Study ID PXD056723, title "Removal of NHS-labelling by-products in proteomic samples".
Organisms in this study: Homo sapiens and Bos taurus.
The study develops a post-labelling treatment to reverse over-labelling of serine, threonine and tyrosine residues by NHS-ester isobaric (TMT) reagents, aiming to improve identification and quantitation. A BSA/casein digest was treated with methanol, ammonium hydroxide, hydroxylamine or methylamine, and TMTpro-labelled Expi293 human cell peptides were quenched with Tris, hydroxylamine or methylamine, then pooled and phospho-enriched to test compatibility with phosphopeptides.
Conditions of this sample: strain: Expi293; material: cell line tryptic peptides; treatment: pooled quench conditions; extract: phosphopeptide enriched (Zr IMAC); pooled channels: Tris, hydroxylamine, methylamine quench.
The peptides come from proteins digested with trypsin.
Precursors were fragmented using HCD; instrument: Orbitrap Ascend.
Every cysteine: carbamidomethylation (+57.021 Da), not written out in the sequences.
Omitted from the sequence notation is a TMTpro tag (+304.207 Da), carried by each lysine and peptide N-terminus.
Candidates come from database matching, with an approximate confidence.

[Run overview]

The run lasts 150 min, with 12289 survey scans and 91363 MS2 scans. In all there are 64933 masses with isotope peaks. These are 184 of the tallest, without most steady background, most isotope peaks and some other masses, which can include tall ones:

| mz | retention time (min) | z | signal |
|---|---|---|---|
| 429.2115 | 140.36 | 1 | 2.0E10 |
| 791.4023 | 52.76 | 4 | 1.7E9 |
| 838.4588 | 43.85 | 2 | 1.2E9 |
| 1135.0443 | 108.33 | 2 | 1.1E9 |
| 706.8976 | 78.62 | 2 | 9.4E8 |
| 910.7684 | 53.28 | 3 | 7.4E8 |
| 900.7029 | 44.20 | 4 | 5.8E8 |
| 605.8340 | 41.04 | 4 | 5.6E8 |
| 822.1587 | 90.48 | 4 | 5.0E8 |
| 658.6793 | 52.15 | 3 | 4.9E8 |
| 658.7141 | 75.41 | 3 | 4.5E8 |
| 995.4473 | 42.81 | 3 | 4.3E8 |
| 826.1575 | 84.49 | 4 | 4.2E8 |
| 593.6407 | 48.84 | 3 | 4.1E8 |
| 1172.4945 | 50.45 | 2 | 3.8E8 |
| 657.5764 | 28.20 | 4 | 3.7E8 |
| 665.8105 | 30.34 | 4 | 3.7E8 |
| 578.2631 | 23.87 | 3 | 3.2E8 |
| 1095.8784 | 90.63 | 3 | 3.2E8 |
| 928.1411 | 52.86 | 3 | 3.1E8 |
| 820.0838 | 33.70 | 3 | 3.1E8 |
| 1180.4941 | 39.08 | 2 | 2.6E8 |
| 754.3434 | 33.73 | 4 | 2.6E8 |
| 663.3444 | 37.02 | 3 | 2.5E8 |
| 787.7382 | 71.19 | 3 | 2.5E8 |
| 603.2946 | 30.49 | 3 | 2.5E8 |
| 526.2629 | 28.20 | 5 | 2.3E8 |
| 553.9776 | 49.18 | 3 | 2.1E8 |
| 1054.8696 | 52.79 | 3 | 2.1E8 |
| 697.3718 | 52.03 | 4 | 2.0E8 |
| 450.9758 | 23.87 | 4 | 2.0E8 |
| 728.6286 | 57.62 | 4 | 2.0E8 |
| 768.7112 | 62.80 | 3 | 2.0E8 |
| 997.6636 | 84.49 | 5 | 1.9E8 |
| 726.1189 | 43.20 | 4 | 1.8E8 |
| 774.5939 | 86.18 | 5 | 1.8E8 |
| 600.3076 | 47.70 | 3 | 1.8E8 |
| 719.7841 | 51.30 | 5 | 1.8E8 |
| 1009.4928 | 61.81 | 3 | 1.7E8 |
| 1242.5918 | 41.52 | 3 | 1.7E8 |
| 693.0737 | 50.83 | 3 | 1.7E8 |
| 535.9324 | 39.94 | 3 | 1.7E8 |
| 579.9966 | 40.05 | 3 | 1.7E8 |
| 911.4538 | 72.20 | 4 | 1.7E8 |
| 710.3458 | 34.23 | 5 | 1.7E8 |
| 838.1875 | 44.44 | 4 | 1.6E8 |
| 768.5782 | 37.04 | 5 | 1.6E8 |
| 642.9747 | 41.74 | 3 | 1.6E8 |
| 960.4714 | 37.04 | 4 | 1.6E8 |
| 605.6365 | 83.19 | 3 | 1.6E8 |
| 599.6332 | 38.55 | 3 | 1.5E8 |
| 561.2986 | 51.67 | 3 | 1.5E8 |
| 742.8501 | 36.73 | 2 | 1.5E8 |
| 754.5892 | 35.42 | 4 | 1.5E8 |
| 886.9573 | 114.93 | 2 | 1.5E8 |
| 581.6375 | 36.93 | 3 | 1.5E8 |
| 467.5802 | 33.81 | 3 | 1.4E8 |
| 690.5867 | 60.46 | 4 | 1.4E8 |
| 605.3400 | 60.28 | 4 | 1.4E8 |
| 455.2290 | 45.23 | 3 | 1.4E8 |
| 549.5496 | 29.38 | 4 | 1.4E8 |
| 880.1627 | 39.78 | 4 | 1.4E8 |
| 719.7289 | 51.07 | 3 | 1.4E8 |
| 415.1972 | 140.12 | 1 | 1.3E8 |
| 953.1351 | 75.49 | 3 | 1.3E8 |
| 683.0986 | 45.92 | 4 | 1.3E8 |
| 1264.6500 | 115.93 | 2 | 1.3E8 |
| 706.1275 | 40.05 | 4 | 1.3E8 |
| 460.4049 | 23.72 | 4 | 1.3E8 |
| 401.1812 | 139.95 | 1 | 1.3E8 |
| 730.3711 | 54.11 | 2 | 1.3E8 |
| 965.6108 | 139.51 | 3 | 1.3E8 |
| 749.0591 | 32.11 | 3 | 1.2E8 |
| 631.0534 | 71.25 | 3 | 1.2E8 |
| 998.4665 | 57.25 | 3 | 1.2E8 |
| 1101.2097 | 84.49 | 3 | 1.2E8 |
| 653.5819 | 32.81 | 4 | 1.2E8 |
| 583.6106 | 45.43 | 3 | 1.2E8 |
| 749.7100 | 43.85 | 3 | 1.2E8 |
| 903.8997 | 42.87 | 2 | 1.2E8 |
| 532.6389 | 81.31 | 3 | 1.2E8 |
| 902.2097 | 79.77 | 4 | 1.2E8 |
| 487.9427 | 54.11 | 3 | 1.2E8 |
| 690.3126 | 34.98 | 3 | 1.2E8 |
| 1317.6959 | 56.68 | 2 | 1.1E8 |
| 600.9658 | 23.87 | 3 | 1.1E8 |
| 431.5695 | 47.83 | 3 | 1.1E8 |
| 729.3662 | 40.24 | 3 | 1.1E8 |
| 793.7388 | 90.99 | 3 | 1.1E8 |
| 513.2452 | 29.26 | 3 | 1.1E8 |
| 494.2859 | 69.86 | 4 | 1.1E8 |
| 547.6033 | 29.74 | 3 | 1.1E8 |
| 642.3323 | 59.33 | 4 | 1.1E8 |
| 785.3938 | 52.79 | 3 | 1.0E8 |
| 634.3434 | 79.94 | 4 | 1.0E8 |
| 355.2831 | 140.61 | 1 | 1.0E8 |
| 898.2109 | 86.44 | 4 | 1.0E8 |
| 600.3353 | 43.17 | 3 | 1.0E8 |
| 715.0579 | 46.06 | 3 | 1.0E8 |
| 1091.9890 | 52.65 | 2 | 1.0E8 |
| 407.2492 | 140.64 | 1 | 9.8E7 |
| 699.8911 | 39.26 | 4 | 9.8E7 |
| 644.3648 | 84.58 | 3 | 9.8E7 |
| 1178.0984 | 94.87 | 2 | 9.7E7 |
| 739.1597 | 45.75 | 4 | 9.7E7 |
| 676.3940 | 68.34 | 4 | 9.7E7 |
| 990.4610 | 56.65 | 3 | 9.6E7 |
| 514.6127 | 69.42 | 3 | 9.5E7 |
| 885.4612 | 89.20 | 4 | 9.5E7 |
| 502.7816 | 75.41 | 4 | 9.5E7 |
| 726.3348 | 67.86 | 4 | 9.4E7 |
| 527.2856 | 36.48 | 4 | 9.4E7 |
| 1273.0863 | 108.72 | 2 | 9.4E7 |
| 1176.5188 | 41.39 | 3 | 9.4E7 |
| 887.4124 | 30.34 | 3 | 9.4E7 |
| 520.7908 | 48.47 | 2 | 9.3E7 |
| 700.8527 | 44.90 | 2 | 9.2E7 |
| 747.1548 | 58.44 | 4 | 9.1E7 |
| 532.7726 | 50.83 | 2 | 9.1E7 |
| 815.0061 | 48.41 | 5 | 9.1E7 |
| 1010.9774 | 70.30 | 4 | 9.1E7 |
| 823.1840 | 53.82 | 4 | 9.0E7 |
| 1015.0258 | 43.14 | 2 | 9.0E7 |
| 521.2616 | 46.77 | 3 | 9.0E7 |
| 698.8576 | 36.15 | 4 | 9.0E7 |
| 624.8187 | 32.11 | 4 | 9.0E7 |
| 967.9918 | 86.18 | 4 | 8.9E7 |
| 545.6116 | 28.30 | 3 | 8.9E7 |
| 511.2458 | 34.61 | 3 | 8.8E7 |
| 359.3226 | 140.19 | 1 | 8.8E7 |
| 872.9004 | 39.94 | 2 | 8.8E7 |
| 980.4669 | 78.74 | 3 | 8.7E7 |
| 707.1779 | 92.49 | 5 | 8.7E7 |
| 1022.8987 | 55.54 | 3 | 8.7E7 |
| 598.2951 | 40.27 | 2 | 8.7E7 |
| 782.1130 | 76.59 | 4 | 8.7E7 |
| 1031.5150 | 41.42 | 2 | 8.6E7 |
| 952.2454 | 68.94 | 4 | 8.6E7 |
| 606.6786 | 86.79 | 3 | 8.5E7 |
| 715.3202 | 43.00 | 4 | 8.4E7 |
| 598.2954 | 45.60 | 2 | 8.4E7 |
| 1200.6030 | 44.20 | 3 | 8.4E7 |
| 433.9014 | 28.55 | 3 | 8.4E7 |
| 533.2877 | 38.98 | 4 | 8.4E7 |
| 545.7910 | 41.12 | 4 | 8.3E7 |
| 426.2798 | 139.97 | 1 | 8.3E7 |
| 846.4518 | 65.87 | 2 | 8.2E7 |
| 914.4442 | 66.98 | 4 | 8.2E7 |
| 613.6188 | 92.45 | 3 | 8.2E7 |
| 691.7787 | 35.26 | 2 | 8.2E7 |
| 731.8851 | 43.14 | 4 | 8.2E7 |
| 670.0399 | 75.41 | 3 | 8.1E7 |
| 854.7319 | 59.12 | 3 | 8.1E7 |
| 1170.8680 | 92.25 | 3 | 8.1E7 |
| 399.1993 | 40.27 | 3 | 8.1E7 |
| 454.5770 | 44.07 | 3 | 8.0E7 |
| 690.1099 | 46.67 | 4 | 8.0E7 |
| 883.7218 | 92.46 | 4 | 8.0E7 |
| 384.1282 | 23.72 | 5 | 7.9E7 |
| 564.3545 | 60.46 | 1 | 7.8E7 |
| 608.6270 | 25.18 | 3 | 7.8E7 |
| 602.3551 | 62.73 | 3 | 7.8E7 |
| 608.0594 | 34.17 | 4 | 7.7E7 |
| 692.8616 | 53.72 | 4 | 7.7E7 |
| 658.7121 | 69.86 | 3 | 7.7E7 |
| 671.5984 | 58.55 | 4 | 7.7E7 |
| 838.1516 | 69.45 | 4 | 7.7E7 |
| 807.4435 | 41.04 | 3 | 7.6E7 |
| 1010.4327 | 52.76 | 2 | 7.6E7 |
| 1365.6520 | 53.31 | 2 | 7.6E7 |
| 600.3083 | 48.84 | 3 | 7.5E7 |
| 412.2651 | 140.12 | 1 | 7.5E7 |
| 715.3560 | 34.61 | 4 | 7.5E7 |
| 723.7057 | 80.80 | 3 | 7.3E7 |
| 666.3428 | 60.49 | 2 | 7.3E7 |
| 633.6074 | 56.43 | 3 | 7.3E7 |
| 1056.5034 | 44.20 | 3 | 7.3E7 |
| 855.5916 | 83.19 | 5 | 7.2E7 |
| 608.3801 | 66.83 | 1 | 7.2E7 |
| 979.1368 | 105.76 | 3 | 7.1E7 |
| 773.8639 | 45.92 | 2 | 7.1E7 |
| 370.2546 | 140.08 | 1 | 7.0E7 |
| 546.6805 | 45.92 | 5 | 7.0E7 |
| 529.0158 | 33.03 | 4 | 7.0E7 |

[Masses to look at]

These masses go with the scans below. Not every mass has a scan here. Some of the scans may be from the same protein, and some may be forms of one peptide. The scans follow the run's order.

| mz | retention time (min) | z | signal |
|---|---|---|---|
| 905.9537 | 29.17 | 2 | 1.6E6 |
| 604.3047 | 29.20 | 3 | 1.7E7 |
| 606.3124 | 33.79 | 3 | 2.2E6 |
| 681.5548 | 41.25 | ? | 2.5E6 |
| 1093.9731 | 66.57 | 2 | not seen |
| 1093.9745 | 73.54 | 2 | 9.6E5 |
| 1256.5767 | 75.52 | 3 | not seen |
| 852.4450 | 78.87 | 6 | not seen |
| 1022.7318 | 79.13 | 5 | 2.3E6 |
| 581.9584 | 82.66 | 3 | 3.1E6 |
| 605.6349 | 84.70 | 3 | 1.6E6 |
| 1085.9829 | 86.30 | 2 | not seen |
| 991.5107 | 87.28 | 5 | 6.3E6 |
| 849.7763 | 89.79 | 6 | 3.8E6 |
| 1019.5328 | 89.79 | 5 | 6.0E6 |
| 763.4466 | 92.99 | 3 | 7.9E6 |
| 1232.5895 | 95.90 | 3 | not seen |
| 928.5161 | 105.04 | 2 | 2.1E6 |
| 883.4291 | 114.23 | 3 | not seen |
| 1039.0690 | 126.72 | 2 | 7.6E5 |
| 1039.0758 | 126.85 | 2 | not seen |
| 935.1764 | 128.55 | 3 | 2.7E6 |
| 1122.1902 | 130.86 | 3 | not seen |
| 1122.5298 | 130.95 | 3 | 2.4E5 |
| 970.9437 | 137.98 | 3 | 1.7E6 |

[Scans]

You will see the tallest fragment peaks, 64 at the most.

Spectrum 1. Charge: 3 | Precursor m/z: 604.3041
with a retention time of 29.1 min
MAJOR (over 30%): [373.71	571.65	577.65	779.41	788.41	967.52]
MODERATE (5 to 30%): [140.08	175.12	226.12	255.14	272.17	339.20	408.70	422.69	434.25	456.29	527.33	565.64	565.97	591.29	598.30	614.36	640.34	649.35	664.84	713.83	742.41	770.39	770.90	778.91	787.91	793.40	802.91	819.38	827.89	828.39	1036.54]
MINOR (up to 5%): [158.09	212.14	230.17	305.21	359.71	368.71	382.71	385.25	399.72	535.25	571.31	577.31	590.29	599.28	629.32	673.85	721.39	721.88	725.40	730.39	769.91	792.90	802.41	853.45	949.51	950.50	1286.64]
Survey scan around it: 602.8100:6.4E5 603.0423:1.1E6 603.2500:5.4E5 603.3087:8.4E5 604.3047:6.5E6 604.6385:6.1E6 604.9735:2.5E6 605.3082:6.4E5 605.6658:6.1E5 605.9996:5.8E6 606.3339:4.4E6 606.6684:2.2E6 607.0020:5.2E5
Possible identities:
* ESRS[Phospho]PQQSAALPR (near certain)
Source protein: Condensin-2 complex subunit H2 (NCAPH2, Q6IBW4)
Annotated peaks:
ion	m/z
y1-NH3	158.09
y1	175.12
int(PQ)	226.12
y2-NH3	255.14
y2	272.17
whole tag	305.21
b3^2	339.20
b4-H3PO4^2	373.71
y3	385.25
b4^2	422.69
b1	434.25
y4	456.29
y5	527.33
b6^2	535.25
p-H3PO4^3	571.65
p-H2O^3	598.30
b7^2	599.28
y6	614.36
b9-H3PO4^2	629.32
y12-H3PO4^2	640.34
b10-H3PO4^2	664.84
b10^2	713.83
b11-H3PO4^2	721.39
b11-H3PO4^2 isotope	721.88
y7-NH3	725.40
y7	742.41
b12-H3PO4^2	769.91
y8-NH3	853.45
y9-H2O	949.51
y9-NH3	950.50
y9	967.52
y10-H3PO4	1036.54

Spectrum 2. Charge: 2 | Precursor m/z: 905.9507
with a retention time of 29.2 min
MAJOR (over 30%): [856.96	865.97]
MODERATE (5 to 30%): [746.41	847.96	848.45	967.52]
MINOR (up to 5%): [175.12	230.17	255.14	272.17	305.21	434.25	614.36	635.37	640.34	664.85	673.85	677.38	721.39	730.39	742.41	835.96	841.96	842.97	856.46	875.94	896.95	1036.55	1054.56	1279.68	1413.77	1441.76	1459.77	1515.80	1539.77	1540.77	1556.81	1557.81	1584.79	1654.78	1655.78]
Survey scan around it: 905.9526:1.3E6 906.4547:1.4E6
The same neutral mass as scan 1, at another charge and at about the same time. Shared peaks include scan 1's b1, y1, y2, y6, y7 and y9.
Possible identities:
* ESRS[Phospho]PQQSAALPR (very likely)
Source protein: Condensin-2 complex subunit H2 (NCAPH2, Q6IBW4)
Annotated peaks:
ion	m/z
y1	175.12
y2-NH3	255.14
y2	272.17
whole tag	305.21
b1	434.25
y6	614.36
y12-H3PO4^2	640.34
b10-H3PO4^2	664.85
b3	677.38
b11-H3PO4^2	721.39
y7	742.41
b4-H3PO4	746.41
p-H3PO4^2	856.96
p-H2O^2	896.95
y9	967.52
y10-H3PO4	1036.55
y12-H3PO4	1279.68
b11-H3PO4	1441.76

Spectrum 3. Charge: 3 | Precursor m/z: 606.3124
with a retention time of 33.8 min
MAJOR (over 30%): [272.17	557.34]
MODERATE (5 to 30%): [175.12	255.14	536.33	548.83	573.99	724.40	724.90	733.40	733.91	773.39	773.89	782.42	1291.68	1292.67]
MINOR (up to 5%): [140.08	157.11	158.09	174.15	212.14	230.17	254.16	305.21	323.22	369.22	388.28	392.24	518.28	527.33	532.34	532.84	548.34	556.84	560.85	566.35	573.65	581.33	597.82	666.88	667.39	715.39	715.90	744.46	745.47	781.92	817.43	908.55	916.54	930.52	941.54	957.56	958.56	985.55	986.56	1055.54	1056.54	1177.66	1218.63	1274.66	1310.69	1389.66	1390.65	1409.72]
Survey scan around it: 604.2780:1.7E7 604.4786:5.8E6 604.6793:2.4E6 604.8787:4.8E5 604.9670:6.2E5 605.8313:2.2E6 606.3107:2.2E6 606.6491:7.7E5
Possible identities:
* SGS[Phospho]LKGPDDPR (very likely)
* S[Phospho]GSLKGPDDPR (long shot)
These differ only in where the modification sits.
Source protein: Protein bicaudal D homolog 1 (BICD1, Q96G01)
Annotated peaks under the best match:
ion	m/z
y1-H2O	157.11
y1-NH3	158.09
y1	175.12
y2-H2O	254.16
y2-NH3	255.14
y2	272.17
whole tag	305.21
b1	392.24
b3-H3PO4	518.28
b5-H3PO4^2	532.34
b5-H3PO4^2 isotope	532.84
b6-H3PO4^2	560.85
p-H3PO4^3	573.65
b5^2	581.33
b8-H3PO4^2	666.88
b8-H3PO4^2 isotope	667.39
b9-H3PO4^2	724.40
b9-H3PO4^2 isotope	724.90
b9^2	773.39
b9^2 isotope	773.89

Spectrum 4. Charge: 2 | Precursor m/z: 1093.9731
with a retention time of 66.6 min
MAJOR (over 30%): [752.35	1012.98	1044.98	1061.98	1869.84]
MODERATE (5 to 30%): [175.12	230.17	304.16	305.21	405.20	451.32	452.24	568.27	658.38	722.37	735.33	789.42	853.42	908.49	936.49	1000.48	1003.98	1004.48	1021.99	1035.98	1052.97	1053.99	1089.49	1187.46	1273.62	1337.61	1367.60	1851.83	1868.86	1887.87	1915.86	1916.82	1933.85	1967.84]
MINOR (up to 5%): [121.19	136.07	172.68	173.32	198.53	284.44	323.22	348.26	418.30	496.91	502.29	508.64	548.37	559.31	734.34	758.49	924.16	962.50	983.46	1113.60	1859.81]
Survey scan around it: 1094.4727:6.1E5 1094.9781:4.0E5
Possible identities:
* M[Oxidation]NGVMFPGNS[Phospho]PSYTER (near certain)
Source protein: Serine/threonine-protein phosphatase 4 regulatory subunit 2 (PPP4R2, Q9NY27)
Annotated peaks:
ion	m/z
immonium Y	136.07
y1	175.12
y2	304.16
whole tag	305.21
y3	405.20
b1	452.24
b2-CH4SO	502.29
b3-CH4SO	559.31
y4	568.27
b4-CH4SO	658.38
b4	722.37
y6-H2O	734.34
y6-NH3	735.33
y6	752.35
b5-CH4SO	789.42
b5	853.42
b6-CH4SO	936.49
b6-NH3	983.46
b6	1000.48
p-H3PO4^2	1044.98
p-CH4SO^2	1061.98
y10-H3PO4	1089.49
y10	1187.46
b10-H3PO4	1337.61
y12-H3PO4	1367.60

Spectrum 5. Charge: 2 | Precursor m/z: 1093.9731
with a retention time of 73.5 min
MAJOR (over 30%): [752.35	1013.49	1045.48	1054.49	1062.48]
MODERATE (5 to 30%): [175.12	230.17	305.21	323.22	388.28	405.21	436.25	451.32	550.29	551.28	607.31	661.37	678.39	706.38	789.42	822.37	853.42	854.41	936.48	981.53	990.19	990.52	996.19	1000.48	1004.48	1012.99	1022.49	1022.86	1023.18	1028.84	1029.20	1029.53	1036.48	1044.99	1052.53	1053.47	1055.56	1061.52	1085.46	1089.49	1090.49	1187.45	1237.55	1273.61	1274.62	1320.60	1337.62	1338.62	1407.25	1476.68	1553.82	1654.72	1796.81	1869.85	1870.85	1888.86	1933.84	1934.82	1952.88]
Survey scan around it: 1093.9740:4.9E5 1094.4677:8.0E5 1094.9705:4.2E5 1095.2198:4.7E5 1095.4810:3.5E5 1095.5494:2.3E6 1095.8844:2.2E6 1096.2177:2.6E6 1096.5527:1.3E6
Same precursor as scan 4, but 7 min later. A modification may sit on another residue here, which would move the fragments between the two sites. The peaks in common include that scan's b5, b6, y1, y3, y6 and y10.
Possible identities:
* MNGVM[Oxidation]FPGNS[Phospho]PSYTER (near certain)
Source protein: Serine/threonine-protein phosphatase 4 regulatory subunit 2 (PPP4R2, Q9NY27)
Annotated peaks:
ion	m/z
y1	175.12
whole tag	305.21
y3	405.21
b1	436.25
b2	550.29
b3	607.31
a4	678.39
b4	706.38
y6	752.35
b5-CH4SO	789.42
b5	853.42
b6-CH4SO	936.48
b6	1000.48
p-H3PO4^2	1044.99
p-NH3^2	1085.46
y10-H3PO4	1089.49
y10-H3PO4 isotope	1090.49
y10	1187.45
b10-H3PO4	1337.62

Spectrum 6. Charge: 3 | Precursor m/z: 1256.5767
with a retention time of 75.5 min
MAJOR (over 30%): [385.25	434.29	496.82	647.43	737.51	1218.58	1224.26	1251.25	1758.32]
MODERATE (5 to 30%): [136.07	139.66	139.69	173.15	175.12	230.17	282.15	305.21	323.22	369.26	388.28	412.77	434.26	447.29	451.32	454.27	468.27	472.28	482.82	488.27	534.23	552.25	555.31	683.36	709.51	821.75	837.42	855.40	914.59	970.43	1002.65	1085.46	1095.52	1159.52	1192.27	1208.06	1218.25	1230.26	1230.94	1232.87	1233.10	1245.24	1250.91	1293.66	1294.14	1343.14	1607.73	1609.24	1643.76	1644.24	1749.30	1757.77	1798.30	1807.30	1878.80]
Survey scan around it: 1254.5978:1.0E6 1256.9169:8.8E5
Possible identities:
* YSQGDDDGSSSSGGSSVAGSQSTLFKDS[Phospho]PLR (very likely)
Source protein: SUN domain-containing protein 2 (SUN2, Q9UH99)
Annotated peaks:
ion	m/z
y1	175.12
whole tag	305.21
y3	385.25
y4-H3PO4	454.27
b1	468.27
y4-H2O	534.23
y4	552.25
b2	555.31
b3	683.36
b5	855.40
b6	970.43
b7	1085.46
p-NH3^3	1250.91
p-NH3^3 isotope	1251.25

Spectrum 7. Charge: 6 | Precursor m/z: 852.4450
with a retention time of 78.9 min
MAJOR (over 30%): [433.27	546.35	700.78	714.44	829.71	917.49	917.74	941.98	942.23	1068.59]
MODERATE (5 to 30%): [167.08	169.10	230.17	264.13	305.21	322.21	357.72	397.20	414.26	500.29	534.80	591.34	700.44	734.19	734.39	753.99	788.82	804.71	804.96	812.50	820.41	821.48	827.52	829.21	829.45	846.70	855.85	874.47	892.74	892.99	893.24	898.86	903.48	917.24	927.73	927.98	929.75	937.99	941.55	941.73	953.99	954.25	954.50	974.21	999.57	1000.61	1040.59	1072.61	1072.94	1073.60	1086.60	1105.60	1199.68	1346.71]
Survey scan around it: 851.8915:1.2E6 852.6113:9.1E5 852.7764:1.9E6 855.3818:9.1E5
Possible identities:
* QLPALDGSLM[Oxidation]GPES[Phospho]PPAQEEEAPVS[Phospho]PHKKPAPQKR (likely)
Source protein: Protein KRI1 homolog (KRI1, Q8N9T8), if the peptide is right
Annotated peaks:
ion	m/z
whole tag	305.21
int(PALD)	397.20
b1	433.27
b2	546.35
y10^3	700.44
y10^3 isotope	700.78
b4	714.44
y13^3	821.48
b5	827.52
y17^3	974.21
b7	999.57
y6	1000.61
b8-H2O	1068.59
b8	1086.60
b9	1199.68
b10	1346.71

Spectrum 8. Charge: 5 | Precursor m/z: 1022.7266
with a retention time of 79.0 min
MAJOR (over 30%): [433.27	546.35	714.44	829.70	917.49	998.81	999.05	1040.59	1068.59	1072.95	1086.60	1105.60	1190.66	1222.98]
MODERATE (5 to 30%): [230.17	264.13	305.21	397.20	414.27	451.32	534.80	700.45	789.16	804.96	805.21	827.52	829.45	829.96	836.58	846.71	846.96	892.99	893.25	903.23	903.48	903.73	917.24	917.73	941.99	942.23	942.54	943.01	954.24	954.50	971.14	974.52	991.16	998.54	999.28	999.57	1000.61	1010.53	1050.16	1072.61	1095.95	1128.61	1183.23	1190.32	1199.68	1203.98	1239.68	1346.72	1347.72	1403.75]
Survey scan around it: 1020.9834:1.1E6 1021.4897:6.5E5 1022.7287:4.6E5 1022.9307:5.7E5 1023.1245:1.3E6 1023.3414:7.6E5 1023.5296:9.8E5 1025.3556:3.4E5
Possible identities:
* QLPALDGSLM[Oxidation]GPES[Phospho]PPAQEEEAPVS[Phospho]PHKKPAPQKR (very likely)
Source protein: Protein KRI1 homolog (KRI1, Q8N9T8)
Annotated peaks:
ion	m/z
whole tag	305.21
int(PALD)	397.20
b1	433.27
b2	546.35
y10^3	700.45
b4	714.44
b5	827.52
b6	942.54
b7	999.57
y6	1000.61
y10^2	1050.16
b8-H2O	1068.59
b8	1086.60
b9	1199.68
b10	1346.72
b10 isotope	1347.72
b11	1403.75

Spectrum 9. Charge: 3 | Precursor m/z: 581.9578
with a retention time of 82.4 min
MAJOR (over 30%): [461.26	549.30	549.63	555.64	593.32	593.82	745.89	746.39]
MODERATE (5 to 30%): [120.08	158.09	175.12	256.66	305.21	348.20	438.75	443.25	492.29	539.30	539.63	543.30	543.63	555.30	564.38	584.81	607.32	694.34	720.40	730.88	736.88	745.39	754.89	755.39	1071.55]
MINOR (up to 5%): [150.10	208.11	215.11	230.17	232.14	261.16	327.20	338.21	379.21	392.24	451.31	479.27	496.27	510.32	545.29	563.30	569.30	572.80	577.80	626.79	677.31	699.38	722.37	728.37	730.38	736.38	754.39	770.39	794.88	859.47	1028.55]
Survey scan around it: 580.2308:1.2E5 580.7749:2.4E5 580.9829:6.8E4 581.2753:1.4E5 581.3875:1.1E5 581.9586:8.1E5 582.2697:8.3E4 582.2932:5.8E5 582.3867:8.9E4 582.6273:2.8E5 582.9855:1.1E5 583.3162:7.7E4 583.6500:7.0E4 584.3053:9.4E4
Possible identities:
* SS[Phospho]PPDRIDIFGR (near certain)
Source protein: Arginine and glutamate-rich protein 1 (ARGLU1, Q9NWB6)
Annotated peaks:
ion	m/z
immonium F	120.08
y1-NH3	158.09
y1	175.12
y2-NH3	215.11
y2	232.14
whole tag	305.21
y3	379.21
b1	392.24
y7^2	438.75
b2-H3PO4	461.26
y4	492.29
p-H3PO4^3	549.30
p-H3PO4^3 isotope	549.63
b8-H3PO4^2	577.80
y10-NH3^2	584.81
y10^2	593.32
y10^2 isotope	593.82
y5	607.32
b8^2	626.79
int(PPDRID)	694.34
y6	720.40
b11-H3PO4^2	736.38
y7-NH3	859.47
y9-NH3	1071.55

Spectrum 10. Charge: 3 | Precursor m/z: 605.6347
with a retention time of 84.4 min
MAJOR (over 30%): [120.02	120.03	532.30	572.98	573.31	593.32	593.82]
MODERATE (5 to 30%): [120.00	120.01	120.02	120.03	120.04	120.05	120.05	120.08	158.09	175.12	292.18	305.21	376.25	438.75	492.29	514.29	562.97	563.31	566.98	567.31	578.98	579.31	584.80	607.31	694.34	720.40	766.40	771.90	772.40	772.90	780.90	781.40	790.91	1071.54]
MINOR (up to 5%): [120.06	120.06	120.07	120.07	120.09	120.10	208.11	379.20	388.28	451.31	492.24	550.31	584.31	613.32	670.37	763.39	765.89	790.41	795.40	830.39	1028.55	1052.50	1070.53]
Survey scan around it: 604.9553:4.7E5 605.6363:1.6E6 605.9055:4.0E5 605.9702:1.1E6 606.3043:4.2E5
Against scan 9, the neutral mass is about 71.03 Da heavier. The peaks in common include scan 9's y1, y3, y4, y5, y6, y7^2 and y10^2.
Possible identities:
* ASS[Phospho]PPDRIDIFGR (very likely)
* AS[Phospho]SPPDRIDIFGR (long shot)
These differ only in where the modification sits.
Source protein: Arginine and glutamate-rich protein 1 (ARGLU1, Q9NWB6)
Annotated peaks under the best match:
ion	m/z
immonium F	120.08
y1-NH3	158.09
y1	175.12
whole tag	305.21
b1	376.25
y3	379.20
y7^2	438.75
y4	492.29
b3-H3PO4	532.30
p-H3PO4^3	572.98
p-H3PO4^3 isotope	573.31
y10-H2O^2	584.31
y10-NH3^2	584.80
y10^2	593.32
y10^2 isotope	593.82
y5	607.31
b9-H3PO4^2	613.32
int(PPDRID)	694.34
y6	720.40
y9-NH3	1071.54

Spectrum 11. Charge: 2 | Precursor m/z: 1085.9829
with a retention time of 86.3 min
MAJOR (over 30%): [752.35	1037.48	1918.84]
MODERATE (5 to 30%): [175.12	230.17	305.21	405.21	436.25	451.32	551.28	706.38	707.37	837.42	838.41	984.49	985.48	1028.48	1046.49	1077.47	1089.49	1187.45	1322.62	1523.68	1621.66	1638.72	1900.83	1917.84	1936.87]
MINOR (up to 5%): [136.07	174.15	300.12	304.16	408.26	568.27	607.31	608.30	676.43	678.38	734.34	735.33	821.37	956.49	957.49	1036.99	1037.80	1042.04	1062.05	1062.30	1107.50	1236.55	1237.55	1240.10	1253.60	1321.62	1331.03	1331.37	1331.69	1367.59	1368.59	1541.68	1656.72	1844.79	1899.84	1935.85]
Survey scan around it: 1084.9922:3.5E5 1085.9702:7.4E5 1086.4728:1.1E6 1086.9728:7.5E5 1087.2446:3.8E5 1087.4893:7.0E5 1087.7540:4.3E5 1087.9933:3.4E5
Compared with scan 4, the neutral mass is about 15.98 Da lighter. Recurring here: scan 4's y1, y2, y3, y4, y6 and y10. Moved by the same mass: that scan's b4 to 706.38, b5 to 837.42, b6 to 984.49.
Possible identities:
* MNGVMFPGNS[Phospho]PSYTER (near certain)
Source protein: Serine/threonine-protein phosphatase 4 regulatory subunit 2 (PPP4R2, Q9NY27)
Annotated peaks:
ion	m/z
immonium Y	136.07
y1	175.12
y2	304.16
whole tag	305.21
y3	405.21
a1	408.26
b1	436.25
y4	568.27
b3	607.31
a4	678.38
b4	706.38
y6-H2O	734.34
y6	752.35
y7-H3PO4	821.37
b5	837.42
a6	956.49
b6	984.49
p-H3PO4^2	1036.99
p-NH3^2	1077.47
y10-H3PO4	1089.49
y10	1187.45
y11-H3PO4	1236.55
y11-H3PO4 isotope	1237.55
b10-H3PO4	1321.62
y12-H3PO4	1367.59
y12-H3PO4 isotope	1368.59
y14-H3PO4	1523.68
y14	1621.66

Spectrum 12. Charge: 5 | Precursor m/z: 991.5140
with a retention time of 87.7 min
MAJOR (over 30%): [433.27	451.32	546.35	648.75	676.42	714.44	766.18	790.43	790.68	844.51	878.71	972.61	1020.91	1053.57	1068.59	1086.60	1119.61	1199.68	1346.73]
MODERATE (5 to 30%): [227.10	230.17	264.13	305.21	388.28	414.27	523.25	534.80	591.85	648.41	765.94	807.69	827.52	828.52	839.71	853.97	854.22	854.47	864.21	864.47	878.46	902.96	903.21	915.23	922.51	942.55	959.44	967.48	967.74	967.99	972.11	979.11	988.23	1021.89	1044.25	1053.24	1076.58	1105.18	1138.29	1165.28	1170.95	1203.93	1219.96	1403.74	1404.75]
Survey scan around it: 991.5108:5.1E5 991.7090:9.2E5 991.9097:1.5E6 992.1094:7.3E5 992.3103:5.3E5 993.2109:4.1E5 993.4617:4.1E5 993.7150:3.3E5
Relative to scan 8, this peptide measures about 156.06 Da lighter. The peaks in common include that scan's b2, b4, b5, b6, b8, b9, b10 and b11. Moved by the same mass, divided by the ion's charge: that scan's y10^2 to 972.11 (y9^2 here), y10^3 to 648.41 (y9^3 here).
Possible identities:
* QLPALDGSLM[Oxidation]GPES[Phospho]PPAQEEEAPVS[Phospho]PHKKPAPQK (very likely)
Source protein: Protein KRI1 homolog (KRI1, Q8N9T8)
Annotated peaks:
ion	m/z
whole tag	305.21
b1	433.27
y1	451.32
int(PPAQE)	523.25
b2	546.35
y9^3	648.41
y9^3 isotope	648.75
y3	676.42
b4	714.44
b5	827.52
y5	844.51
b6	942.55
y9^2	972.11
y9^2 isotope	972.61
y20^3	1053.24
y20^3 isotope	1053.57
b8-H2O	1068.59
b8	1086.60
b9	1199.68
b10	1346.73
b11	1403.74
b11 isotope	1404.75

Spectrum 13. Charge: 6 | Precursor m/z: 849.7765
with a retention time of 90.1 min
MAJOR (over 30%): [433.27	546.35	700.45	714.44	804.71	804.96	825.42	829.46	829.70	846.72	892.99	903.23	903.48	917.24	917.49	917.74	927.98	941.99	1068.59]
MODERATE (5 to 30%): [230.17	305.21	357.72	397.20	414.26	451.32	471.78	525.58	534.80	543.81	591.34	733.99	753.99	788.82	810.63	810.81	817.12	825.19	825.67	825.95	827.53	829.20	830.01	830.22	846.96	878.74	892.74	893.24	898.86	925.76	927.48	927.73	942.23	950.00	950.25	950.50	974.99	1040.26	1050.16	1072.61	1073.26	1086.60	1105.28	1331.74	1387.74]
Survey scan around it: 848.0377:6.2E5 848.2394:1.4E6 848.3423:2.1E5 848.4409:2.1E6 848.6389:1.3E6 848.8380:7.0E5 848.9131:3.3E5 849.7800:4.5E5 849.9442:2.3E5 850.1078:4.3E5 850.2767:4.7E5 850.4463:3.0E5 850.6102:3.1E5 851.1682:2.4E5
Relative to scan 8, this peptide measures about 15.98 Da lighter. The peaks in common include that scan's b1, b2, b4, b5, b8, y10^2 and y10^3.
Possible identities:
* QLPALDGSLMGPES[Phospho]PPAQEEEAPVS[Phospho]PHKKPAPQKR (toss-up)
Source protein: Protein KRI1 homolog (KRI1, Q8N9T8), if the peptide is right
Annotated peaks:
ion	m/z
whole tag	305.21
int(PALD)	397.20
b1	433.27
b2	546.35
y10^3	700.45
b4	714.44
b5	827.53
y10^2	1050.16
b8-H2O	1068.59
b8	1086.60
y21^3	1105.28
y15^2	1331.74
b11	1387.74

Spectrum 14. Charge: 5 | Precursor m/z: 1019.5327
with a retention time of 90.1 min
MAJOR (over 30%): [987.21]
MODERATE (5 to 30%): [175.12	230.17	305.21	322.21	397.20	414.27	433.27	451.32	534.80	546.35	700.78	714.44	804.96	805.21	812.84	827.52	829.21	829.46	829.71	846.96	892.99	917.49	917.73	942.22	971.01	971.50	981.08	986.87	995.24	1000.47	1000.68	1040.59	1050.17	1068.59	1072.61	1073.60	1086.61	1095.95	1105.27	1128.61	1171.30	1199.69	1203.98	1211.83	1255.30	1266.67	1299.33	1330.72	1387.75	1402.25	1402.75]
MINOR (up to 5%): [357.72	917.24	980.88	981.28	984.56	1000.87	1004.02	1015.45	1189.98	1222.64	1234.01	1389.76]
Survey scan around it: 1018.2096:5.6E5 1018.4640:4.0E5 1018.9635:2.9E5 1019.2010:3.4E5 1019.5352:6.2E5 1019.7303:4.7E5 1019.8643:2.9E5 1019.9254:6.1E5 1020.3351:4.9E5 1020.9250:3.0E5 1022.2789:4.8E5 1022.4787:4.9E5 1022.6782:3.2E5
Compared with scan 8, this peptide measures about 15.97 Da lighter. Shared peaks include that scan's b1, b2, b4, b5, b8, b9 and y10^2. Moved by the same mass: scan 8's b10 to 1330.72.
Possible identities:
* QLPALDGSLMGPES[Phospho]PPAQEEEAPVS[Phospho]PHKKPAPQKR (very likely)
Source protein: Protein KRI1 homolog (KRI1, Q8N9T8)
Annotated peaks:
ion	m/z
y1	175.12
whole tag	305.21
int(PALD)	397.20
b1	433.27
b2	546.35
b4	714.44
b5	827.52
y10^2	1050.17
b8-H2O	1068.59
b8	1086.61
y21^3	1105.27
b9	1199.69
y25^3	1255.30
b10	1330.72
b11	1387.75

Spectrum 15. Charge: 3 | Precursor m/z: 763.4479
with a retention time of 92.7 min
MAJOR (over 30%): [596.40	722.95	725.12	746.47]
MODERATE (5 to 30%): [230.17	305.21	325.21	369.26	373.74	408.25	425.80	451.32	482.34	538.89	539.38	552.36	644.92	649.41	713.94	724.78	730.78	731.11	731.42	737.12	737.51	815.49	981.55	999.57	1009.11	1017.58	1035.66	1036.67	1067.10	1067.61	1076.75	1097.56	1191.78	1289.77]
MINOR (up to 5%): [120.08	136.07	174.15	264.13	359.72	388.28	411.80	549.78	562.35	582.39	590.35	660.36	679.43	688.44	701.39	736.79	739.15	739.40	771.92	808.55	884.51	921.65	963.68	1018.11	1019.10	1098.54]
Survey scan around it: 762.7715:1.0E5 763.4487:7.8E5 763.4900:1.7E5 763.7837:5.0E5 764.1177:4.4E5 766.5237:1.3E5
Possible identities:
* KLLLDPSS[Phospho]PPTK (near certain)
Source protein: Ragulator complex protein LAMTOR1 (LAMTOR1, Q6IAA8)
Annotated peaks:
ion	m/z
whole tag	305.21
y3^2	325.21
b1^2	369.26
y4^2	373.74
y5-H3PO4^2	408.25
b2^2	425.80
y1	451.32
b3^2	482.34
b4^2	538.89
b4^2 isotope	539.38
y2	552.36
b5^2	596.40
b6^2	644.92
y3	649.41
b7-H2O^2	679.43
b7^2	688.44
b8-H3PO4^2	722.95
p-H3PO4^3	730.78
p-H3PO4^3 isotope	731.11
b1	737.51
y4	746.47
y5-H3PO4	815.49
b3	963.68
y7-H3PO4	999.57
b4	1076.75
b5	1191.78

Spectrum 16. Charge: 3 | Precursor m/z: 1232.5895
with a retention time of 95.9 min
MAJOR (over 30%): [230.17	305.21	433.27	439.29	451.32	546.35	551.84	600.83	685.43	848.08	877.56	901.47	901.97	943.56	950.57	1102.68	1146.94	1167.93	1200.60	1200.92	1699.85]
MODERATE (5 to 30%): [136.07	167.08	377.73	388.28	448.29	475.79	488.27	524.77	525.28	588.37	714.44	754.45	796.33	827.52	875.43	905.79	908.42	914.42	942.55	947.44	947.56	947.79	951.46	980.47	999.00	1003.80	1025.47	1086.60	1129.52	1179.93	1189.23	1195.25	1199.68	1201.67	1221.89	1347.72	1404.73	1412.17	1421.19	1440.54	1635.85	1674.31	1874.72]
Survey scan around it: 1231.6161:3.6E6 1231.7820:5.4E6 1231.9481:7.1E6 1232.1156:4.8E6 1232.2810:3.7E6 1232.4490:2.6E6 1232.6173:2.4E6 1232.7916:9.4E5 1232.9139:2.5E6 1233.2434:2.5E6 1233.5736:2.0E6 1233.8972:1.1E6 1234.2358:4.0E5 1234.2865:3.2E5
Relative to scan 12, the neutral mass is about 1257.79 Da lighter. Recurring here: scan 12's b1, b2, b4, b5, b6, b8, b9 and y1.
Possible identities:
* QLPALDGSLM[Oxidation]GPES[Phospho]PPAQEEEAPVS[Phospho]PHK (very likely)
Source protein: Protein KRI1 homolog (KRI1, Q8N9T8)
Annotated peaks:
ion	m/z
whole tag	305.21
y4-H3PO4^2	377.73
b1	433.27
y1	451.32
y6-H3PO4^2	475.79
y6^2	524.77
y6^2 isotope	525.28
b2	546.35
y2	588.37
y3	685.43
b4	714.44
y4-H3PO4	754.45
b5	827.52
y14-H3PO4^2	901.47
y14-H3PO4^2 isotope	901.97
b6	942.55
y6-H3PO4	950.57
b8	1086.60
b9	1199.68

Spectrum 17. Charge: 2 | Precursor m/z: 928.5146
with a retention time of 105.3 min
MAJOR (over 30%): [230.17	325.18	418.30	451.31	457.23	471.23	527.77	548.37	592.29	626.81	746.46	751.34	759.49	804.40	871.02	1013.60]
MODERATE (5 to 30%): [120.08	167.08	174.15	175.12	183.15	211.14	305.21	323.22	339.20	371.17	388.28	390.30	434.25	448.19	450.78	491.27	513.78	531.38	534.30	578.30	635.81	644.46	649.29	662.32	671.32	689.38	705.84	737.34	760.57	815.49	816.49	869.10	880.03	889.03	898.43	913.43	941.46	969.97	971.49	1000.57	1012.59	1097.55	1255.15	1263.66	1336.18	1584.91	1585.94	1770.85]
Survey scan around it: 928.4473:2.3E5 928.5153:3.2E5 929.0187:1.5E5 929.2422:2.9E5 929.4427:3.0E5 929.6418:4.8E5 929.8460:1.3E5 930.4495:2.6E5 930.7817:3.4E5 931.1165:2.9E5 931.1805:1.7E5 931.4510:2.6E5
Compared with scan 15, the neutral mass is about 432.31 Da lighter. The peaks in common include scan 15's y1 and y4. Moved by the same mass: scan 15's b3 to 531.38 (b2 here), b4 to 644.46 (b3 here), b5 to 759.49 (b4 here).
Possible identities:
* LLLDPSS[Phospho]PPTK (very likely)
* LLLDPS[Phospho]SPPTK (long shot)
These differ only in where the modification sits.
Source protein: Ragulator complex protein LAMTOR1 (LAMTOR1, Q6IAA8)
Annotated peaks under the best match:
ion	m/z
whole tag	305.21
a1	390.30
b1	418.30
y1	451.31
y5^2	457.23
b2	531.38
b3	644.46
y4	746.46
b4	759.49
y5-H3PO4	815.49
b7-H3PO4	1012.59
y7	1097.55

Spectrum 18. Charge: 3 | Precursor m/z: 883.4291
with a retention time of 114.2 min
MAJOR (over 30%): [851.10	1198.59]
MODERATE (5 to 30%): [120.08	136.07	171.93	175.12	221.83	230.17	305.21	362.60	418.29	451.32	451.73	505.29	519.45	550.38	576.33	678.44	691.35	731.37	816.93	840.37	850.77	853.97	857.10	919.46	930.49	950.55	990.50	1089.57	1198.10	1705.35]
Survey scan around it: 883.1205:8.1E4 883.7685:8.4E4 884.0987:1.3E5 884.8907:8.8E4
Possible identities:
* EAADLDAVPMSLS[Phospho]YEELVRR (toss-up)
* EAADLDAVPMS[Phospho]LSYEELVRR (toss-up)
These differ only in where the modification sits.
Source protein: Condensin-2 complex subunit H2 (NCAPH2, Q6IBW4)
Annotated peaks under the best match:
ion	m/z
immonium Y	136.07
y1	175.12
whole tag	305.21
b2	505.29
b3	576.33
b4	691.35
y12-H3PO4^2	731.37
p-H3PO4^3	850.77
b6	919.46
y16-H3PO4^2	930.49
b7	990.50
b8	1089.57

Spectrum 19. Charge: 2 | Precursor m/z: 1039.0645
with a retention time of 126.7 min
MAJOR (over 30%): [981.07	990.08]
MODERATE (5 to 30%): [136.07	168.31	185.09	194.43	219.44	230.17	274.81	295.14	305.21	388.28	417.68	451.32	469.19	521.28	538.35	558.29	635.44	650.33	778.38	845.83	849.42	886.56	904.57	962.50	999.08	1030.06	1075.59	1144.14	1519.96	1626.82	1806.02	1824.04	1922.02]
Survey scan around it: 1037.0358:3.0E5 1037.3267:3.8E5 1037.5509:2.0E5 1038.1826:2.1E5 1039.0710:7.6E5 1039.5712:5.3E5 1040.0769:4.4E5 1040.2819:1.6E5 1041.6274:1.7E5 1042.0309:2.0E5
Possible identities:
* TDEQALLSS[Phospho]ILAK (toss-up)
* TDEQALLS[Phospho]SILAK (toss-up)
These differ only in where the modification sits.
Source protein: Ragulator complex protein LAMTOR1 (LAMTOR1, Q6IAA8)
Annotated peaks under the best match:
ion	m/z
whole tag	305.21
y1	451.32
b2	521.28
y3	635.44
b3	650.33
b4	778.38
b5	849.42
y6-H3PO4	904.57
b6	962.50
p-H3PO4^2	990.08
p-H2O^2	1030.06
b7	1075.59
b12	1626.82

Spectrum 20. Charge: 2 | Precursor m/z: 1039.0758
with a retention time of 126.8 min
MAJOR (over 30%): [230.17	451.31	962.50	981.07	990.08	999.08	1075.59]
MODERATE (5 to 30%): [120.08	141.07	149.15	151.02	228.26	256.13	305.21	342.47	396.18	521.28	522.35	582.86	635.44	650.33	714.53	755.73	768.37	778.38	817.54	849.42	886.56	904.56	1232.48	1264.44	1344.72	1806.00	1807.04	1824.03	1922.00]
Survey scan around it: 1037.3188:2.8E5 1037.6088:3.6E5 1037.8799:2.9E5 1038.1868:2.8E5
Possible identities:
* TDEQALLSS[Phospho]ILAK (very likely)
Source protein: Ragulator complex protein LAMTOR1 (LAMTOR1, Q6IAA8)
Annotated peaks:
ion	m/z
whole tag	305.21
y1	451.31
b2	521.28
y2	522.35
y3	635.44
b3	650.33
b4	778.38
y5-H3PO4	817.54
b5	849.42
y6-H3PO4	904.56
b6	962.50
p-H3PO4^2	990.08
b7	1075.59
b10-H3PO4	1344.72

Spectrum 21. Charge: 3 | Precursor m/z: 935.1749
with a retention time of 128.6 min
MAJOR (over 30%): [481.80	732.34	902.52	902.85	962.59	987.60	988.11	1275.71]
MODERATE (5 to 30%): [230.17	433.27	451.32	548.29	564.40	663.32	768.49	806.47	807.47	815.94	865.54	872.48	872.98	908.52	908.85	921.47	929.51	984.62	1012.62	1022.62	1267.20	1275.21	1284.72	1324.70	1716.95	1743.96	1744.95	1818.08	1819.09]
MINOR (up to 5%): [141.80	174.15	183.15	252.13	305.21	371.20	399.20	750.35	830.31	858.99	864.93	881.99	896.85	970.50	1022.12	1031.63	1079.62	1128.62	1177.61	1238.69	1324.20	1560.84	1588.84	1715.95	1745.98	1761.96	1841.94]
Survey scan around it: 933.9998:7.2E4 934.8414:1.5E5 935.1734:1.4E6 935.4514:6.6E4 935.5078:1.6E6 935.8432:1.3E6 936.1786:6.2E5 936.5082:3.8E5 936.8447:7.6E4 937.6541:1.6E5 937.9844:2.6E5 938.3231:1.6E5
Possible identities:
* QDDS[Phospho]PPRPIIGPALPPGFIK (near certain)
Source protein: GPALPP motifs-containing protein 1 (GPALPP1, Q8IXQ4)
Annotated peaks:
ion	m/z
int(PPG)	252.13
whole tag	305.21
int(PPGF)	399.20
b1	433.27
y1	451.32
y6^2	481.80
b2	548.29
y2	564.40
b3	663.32
b4-H3PO4	732.34
y4	768.49
b13-H3PO4^2	815.94
b4	830.31
b13^2	864.93
y5	865.54
b14-H3PO4^2	872.48
b14-H3PO4^2 isotope	872.98
p-H3PO4^3	902.52
p-H3PO4^3 isotope	902.85
b14^2	921.47
y6	962.59
y16^2	987.60
y16^2 isotope	988.11
y17-H3PO4^2	1022.12
y17-H3PO4^2 isotope	1022.62
y18-H3PO4^2	1079.62
y18^2	1128.62
y19-NH3^2	1177.61
b14-H3PO4	1743.96
b14-H3PO4 isotope	1744.95
b14	1841.94

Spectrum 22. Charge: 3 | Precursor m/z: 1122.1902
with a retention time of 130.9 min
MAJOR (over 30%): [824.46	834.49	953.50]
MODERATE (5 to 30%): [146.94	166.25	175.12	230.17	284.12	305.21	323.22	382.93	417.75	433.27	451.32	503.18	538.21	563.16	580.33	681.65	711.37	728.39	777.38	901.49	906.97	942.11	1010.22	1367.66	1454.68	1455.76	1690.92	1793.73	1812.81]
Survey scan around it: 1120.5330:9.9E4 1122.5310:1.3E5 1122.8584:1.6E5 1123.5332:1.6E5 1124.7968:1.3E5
Possible identities:
* GAFMLEPEGMSPMEPAGVS[Phospho]PMPGTQK (very likely)
Source protein: Condensin-2 complex subunit H2 (NCAPH2, Q6IBW4)
Annotated peaks:
ion	m/z
int(PEG)	284.12
whole tag	305.21
y5^2	417.75
b2	433.27
y1	451.32
b3	580.33
b4	711.37
y12-H3PO4^2	728.39
y12^2	777.38
b5	824.46
y5	834.49
y15-H3PO4^2	906.97
b6	953.50
b10	1367.66
b11	1454.68

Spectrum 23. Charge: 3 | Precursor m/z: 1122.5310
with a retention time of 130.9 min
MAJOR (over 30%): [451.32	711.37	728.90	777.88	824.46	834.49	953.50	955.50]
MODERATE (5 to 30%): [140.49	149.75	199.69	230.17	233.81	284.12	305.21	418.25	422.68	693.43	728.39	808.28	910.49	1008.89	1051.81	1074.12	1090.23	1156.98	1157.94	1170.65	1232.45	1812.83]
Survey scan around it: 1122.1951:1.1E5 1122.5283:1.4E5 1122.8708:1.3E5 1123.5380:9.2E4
Possible identities:
* GAFMLEPEGMSPMEPAGVS[Phospho]PMPGTQK as its M+1 isotope (toss-up)
Source protein: Condensin-2 complex subunit H2 (NCAPH2, Q6IBW4), if the peptide is right
Annotated peaks:
ion	m/z
int(PEG)	284.12
whole tag	305.21
y1	451.32
b4	711.37
y12-H3PO4^2	728.39
y12-H3PO4^2 isotope	728.90
b5	824.46
y5	834.49
b6	953.50

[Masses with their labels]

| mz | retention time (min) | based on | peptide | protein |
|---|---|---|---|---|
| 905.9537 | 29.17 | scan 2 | ESRS[Phospho]PQQSAALPR | NCAPH2 |
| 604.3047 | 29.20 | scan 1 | ESRS[Phospho]PQQSAALPR | NCAPH2 |
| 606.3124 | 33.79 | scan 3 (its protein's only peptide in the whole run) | SGS[Phospho]LKGPDDPR (site uncertain) | BICD1 (rests on one peptide) |
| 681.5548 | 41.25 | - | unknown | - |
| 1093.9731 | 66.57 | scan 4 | M[Oxidation]NGVMFPGNS[Phospho]PSYTER | PPP4R2 |
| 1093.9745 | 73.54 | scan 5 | MNGVM[Oxidation]FPGNS[Phospho]PSYTER | PPP4R2 |
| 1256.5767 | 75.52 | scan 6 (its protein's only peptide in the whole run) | YSQGDDDGSSSSGGSSVAGSQSTLFKDS[Phospho]PLR | SUN2 (rests on one peptide) |
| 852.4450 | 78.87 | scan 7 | QLPALDGSLM[Oxidation]GPES[Phospho]PPAQEEEAPVS[Phospho]PHKKPAPQKR (uncertain) | KRI1, if the peptide is right |
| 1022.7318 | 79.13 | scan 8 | QLPALDGSLM[Oxidation]GPES[Phospho]PPAQEEEAPVS[Phospho]PHKKPAPQKR | KRI1 |
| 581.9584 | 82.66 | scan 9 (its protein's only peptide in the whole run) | SS[Phospho]PPDRIDIFGR | ARGLU1 (rests on one peptide) |
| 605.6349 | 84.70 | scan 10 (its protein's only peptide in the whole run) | ASS[Phospho]PPDRIDIFGR (site uncertain) | ARGLU1 (rests on one peptide) |
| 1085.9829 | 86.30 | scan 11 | MNGVMFPGNS[Phospho]PSYTER | PPP4R2 |
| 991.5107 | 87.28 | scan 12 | QLPALDGSLM[Oxidation]GPES[Phospho]PPAQEEEAPVS[Phospho]PHKKPAPQK | KRI1 |
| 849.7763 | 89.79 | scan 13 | QLPALDGSLMGPES[Phospho]PPAQEEEAPVS[Phospho]PHKKPAPQKR (uncertain) | KRI1, if the peptide is right |
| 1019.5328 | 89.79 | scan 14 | QLPALDGSLMGPES[Phospho]PPAQEEEAPVS[Phospho]PHKKPAPQKR | KRI1 |
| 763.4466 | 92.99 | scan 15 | KLLLDPSS[Phospho]PPTK | LAMTOR1 |
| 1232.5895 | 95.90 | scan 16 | QLPALDGSLM[Oxidation]GPES[Phospho]PPAQEEEAPVS[Phospho]PHK | KRI1 |
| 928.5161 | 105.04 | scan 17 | LLLDPSS[Phospho]PPTK (site uncertain) | LAMTOR1 |
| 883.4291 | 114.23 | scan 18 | EAADLDAVPMSLS[Phospho]YEELVRR (site uncertain) | NCAPH2 |
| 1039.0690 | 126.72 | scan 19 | TDEQALLSS[Phospho]ILAK (site uncertain) | LAMTOR1 |
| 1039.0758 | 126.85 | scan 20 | TDEQALLSS[Phospho]ILAK | LAMTOR1 |
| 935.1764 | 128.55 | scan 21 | QDDS[Phospho]PPRPIIGPALPPGFIK | GPALPP1 |
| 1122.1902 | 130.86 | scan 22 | GAFMLEPEGMSPMEPAGVS[Phospho]PMPGTQK | NCAPH2 |
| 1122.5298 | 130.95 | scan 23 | GAFMLEPEGMSPMEPAGVS[Phospho]PMPGTQK as its M+1 isotope (uncertain) | NCAPH2, if the peptide is right |
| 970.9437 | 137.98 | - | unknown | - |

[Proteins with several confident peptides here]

- Scans 1, 2, 18 and 22: 3 peptides of Condensin-2 complex subunit H2 (NCAPH2, Q6IBW4). These scans cover residues 190-215, 281-293 and 454-473 of its 605 residues. Scan 23 may belong here too.
- Scans 8, 12, 14 and 16: 3 peptides of Protein KRI1 homolog (KRI1, Q8N9T8). These scans cover residues 615-649 of its 703 residues. Scans 7 and 13 may belong here too.
- Scans 9 and 10: 2 peptides of Arginine and glutamate-rich protein 1 (ARGLU1, Q9NWB6). These scans cover residues 75-87 of its 273 residues.
- Scans 15, 17, 19 and 20: 3 peptides of Ragulator complex protein LAMTOR1 (LAMTOR1, Q6IAA8). These scans cover residues 20-31 and 48-60 of its 161 residues.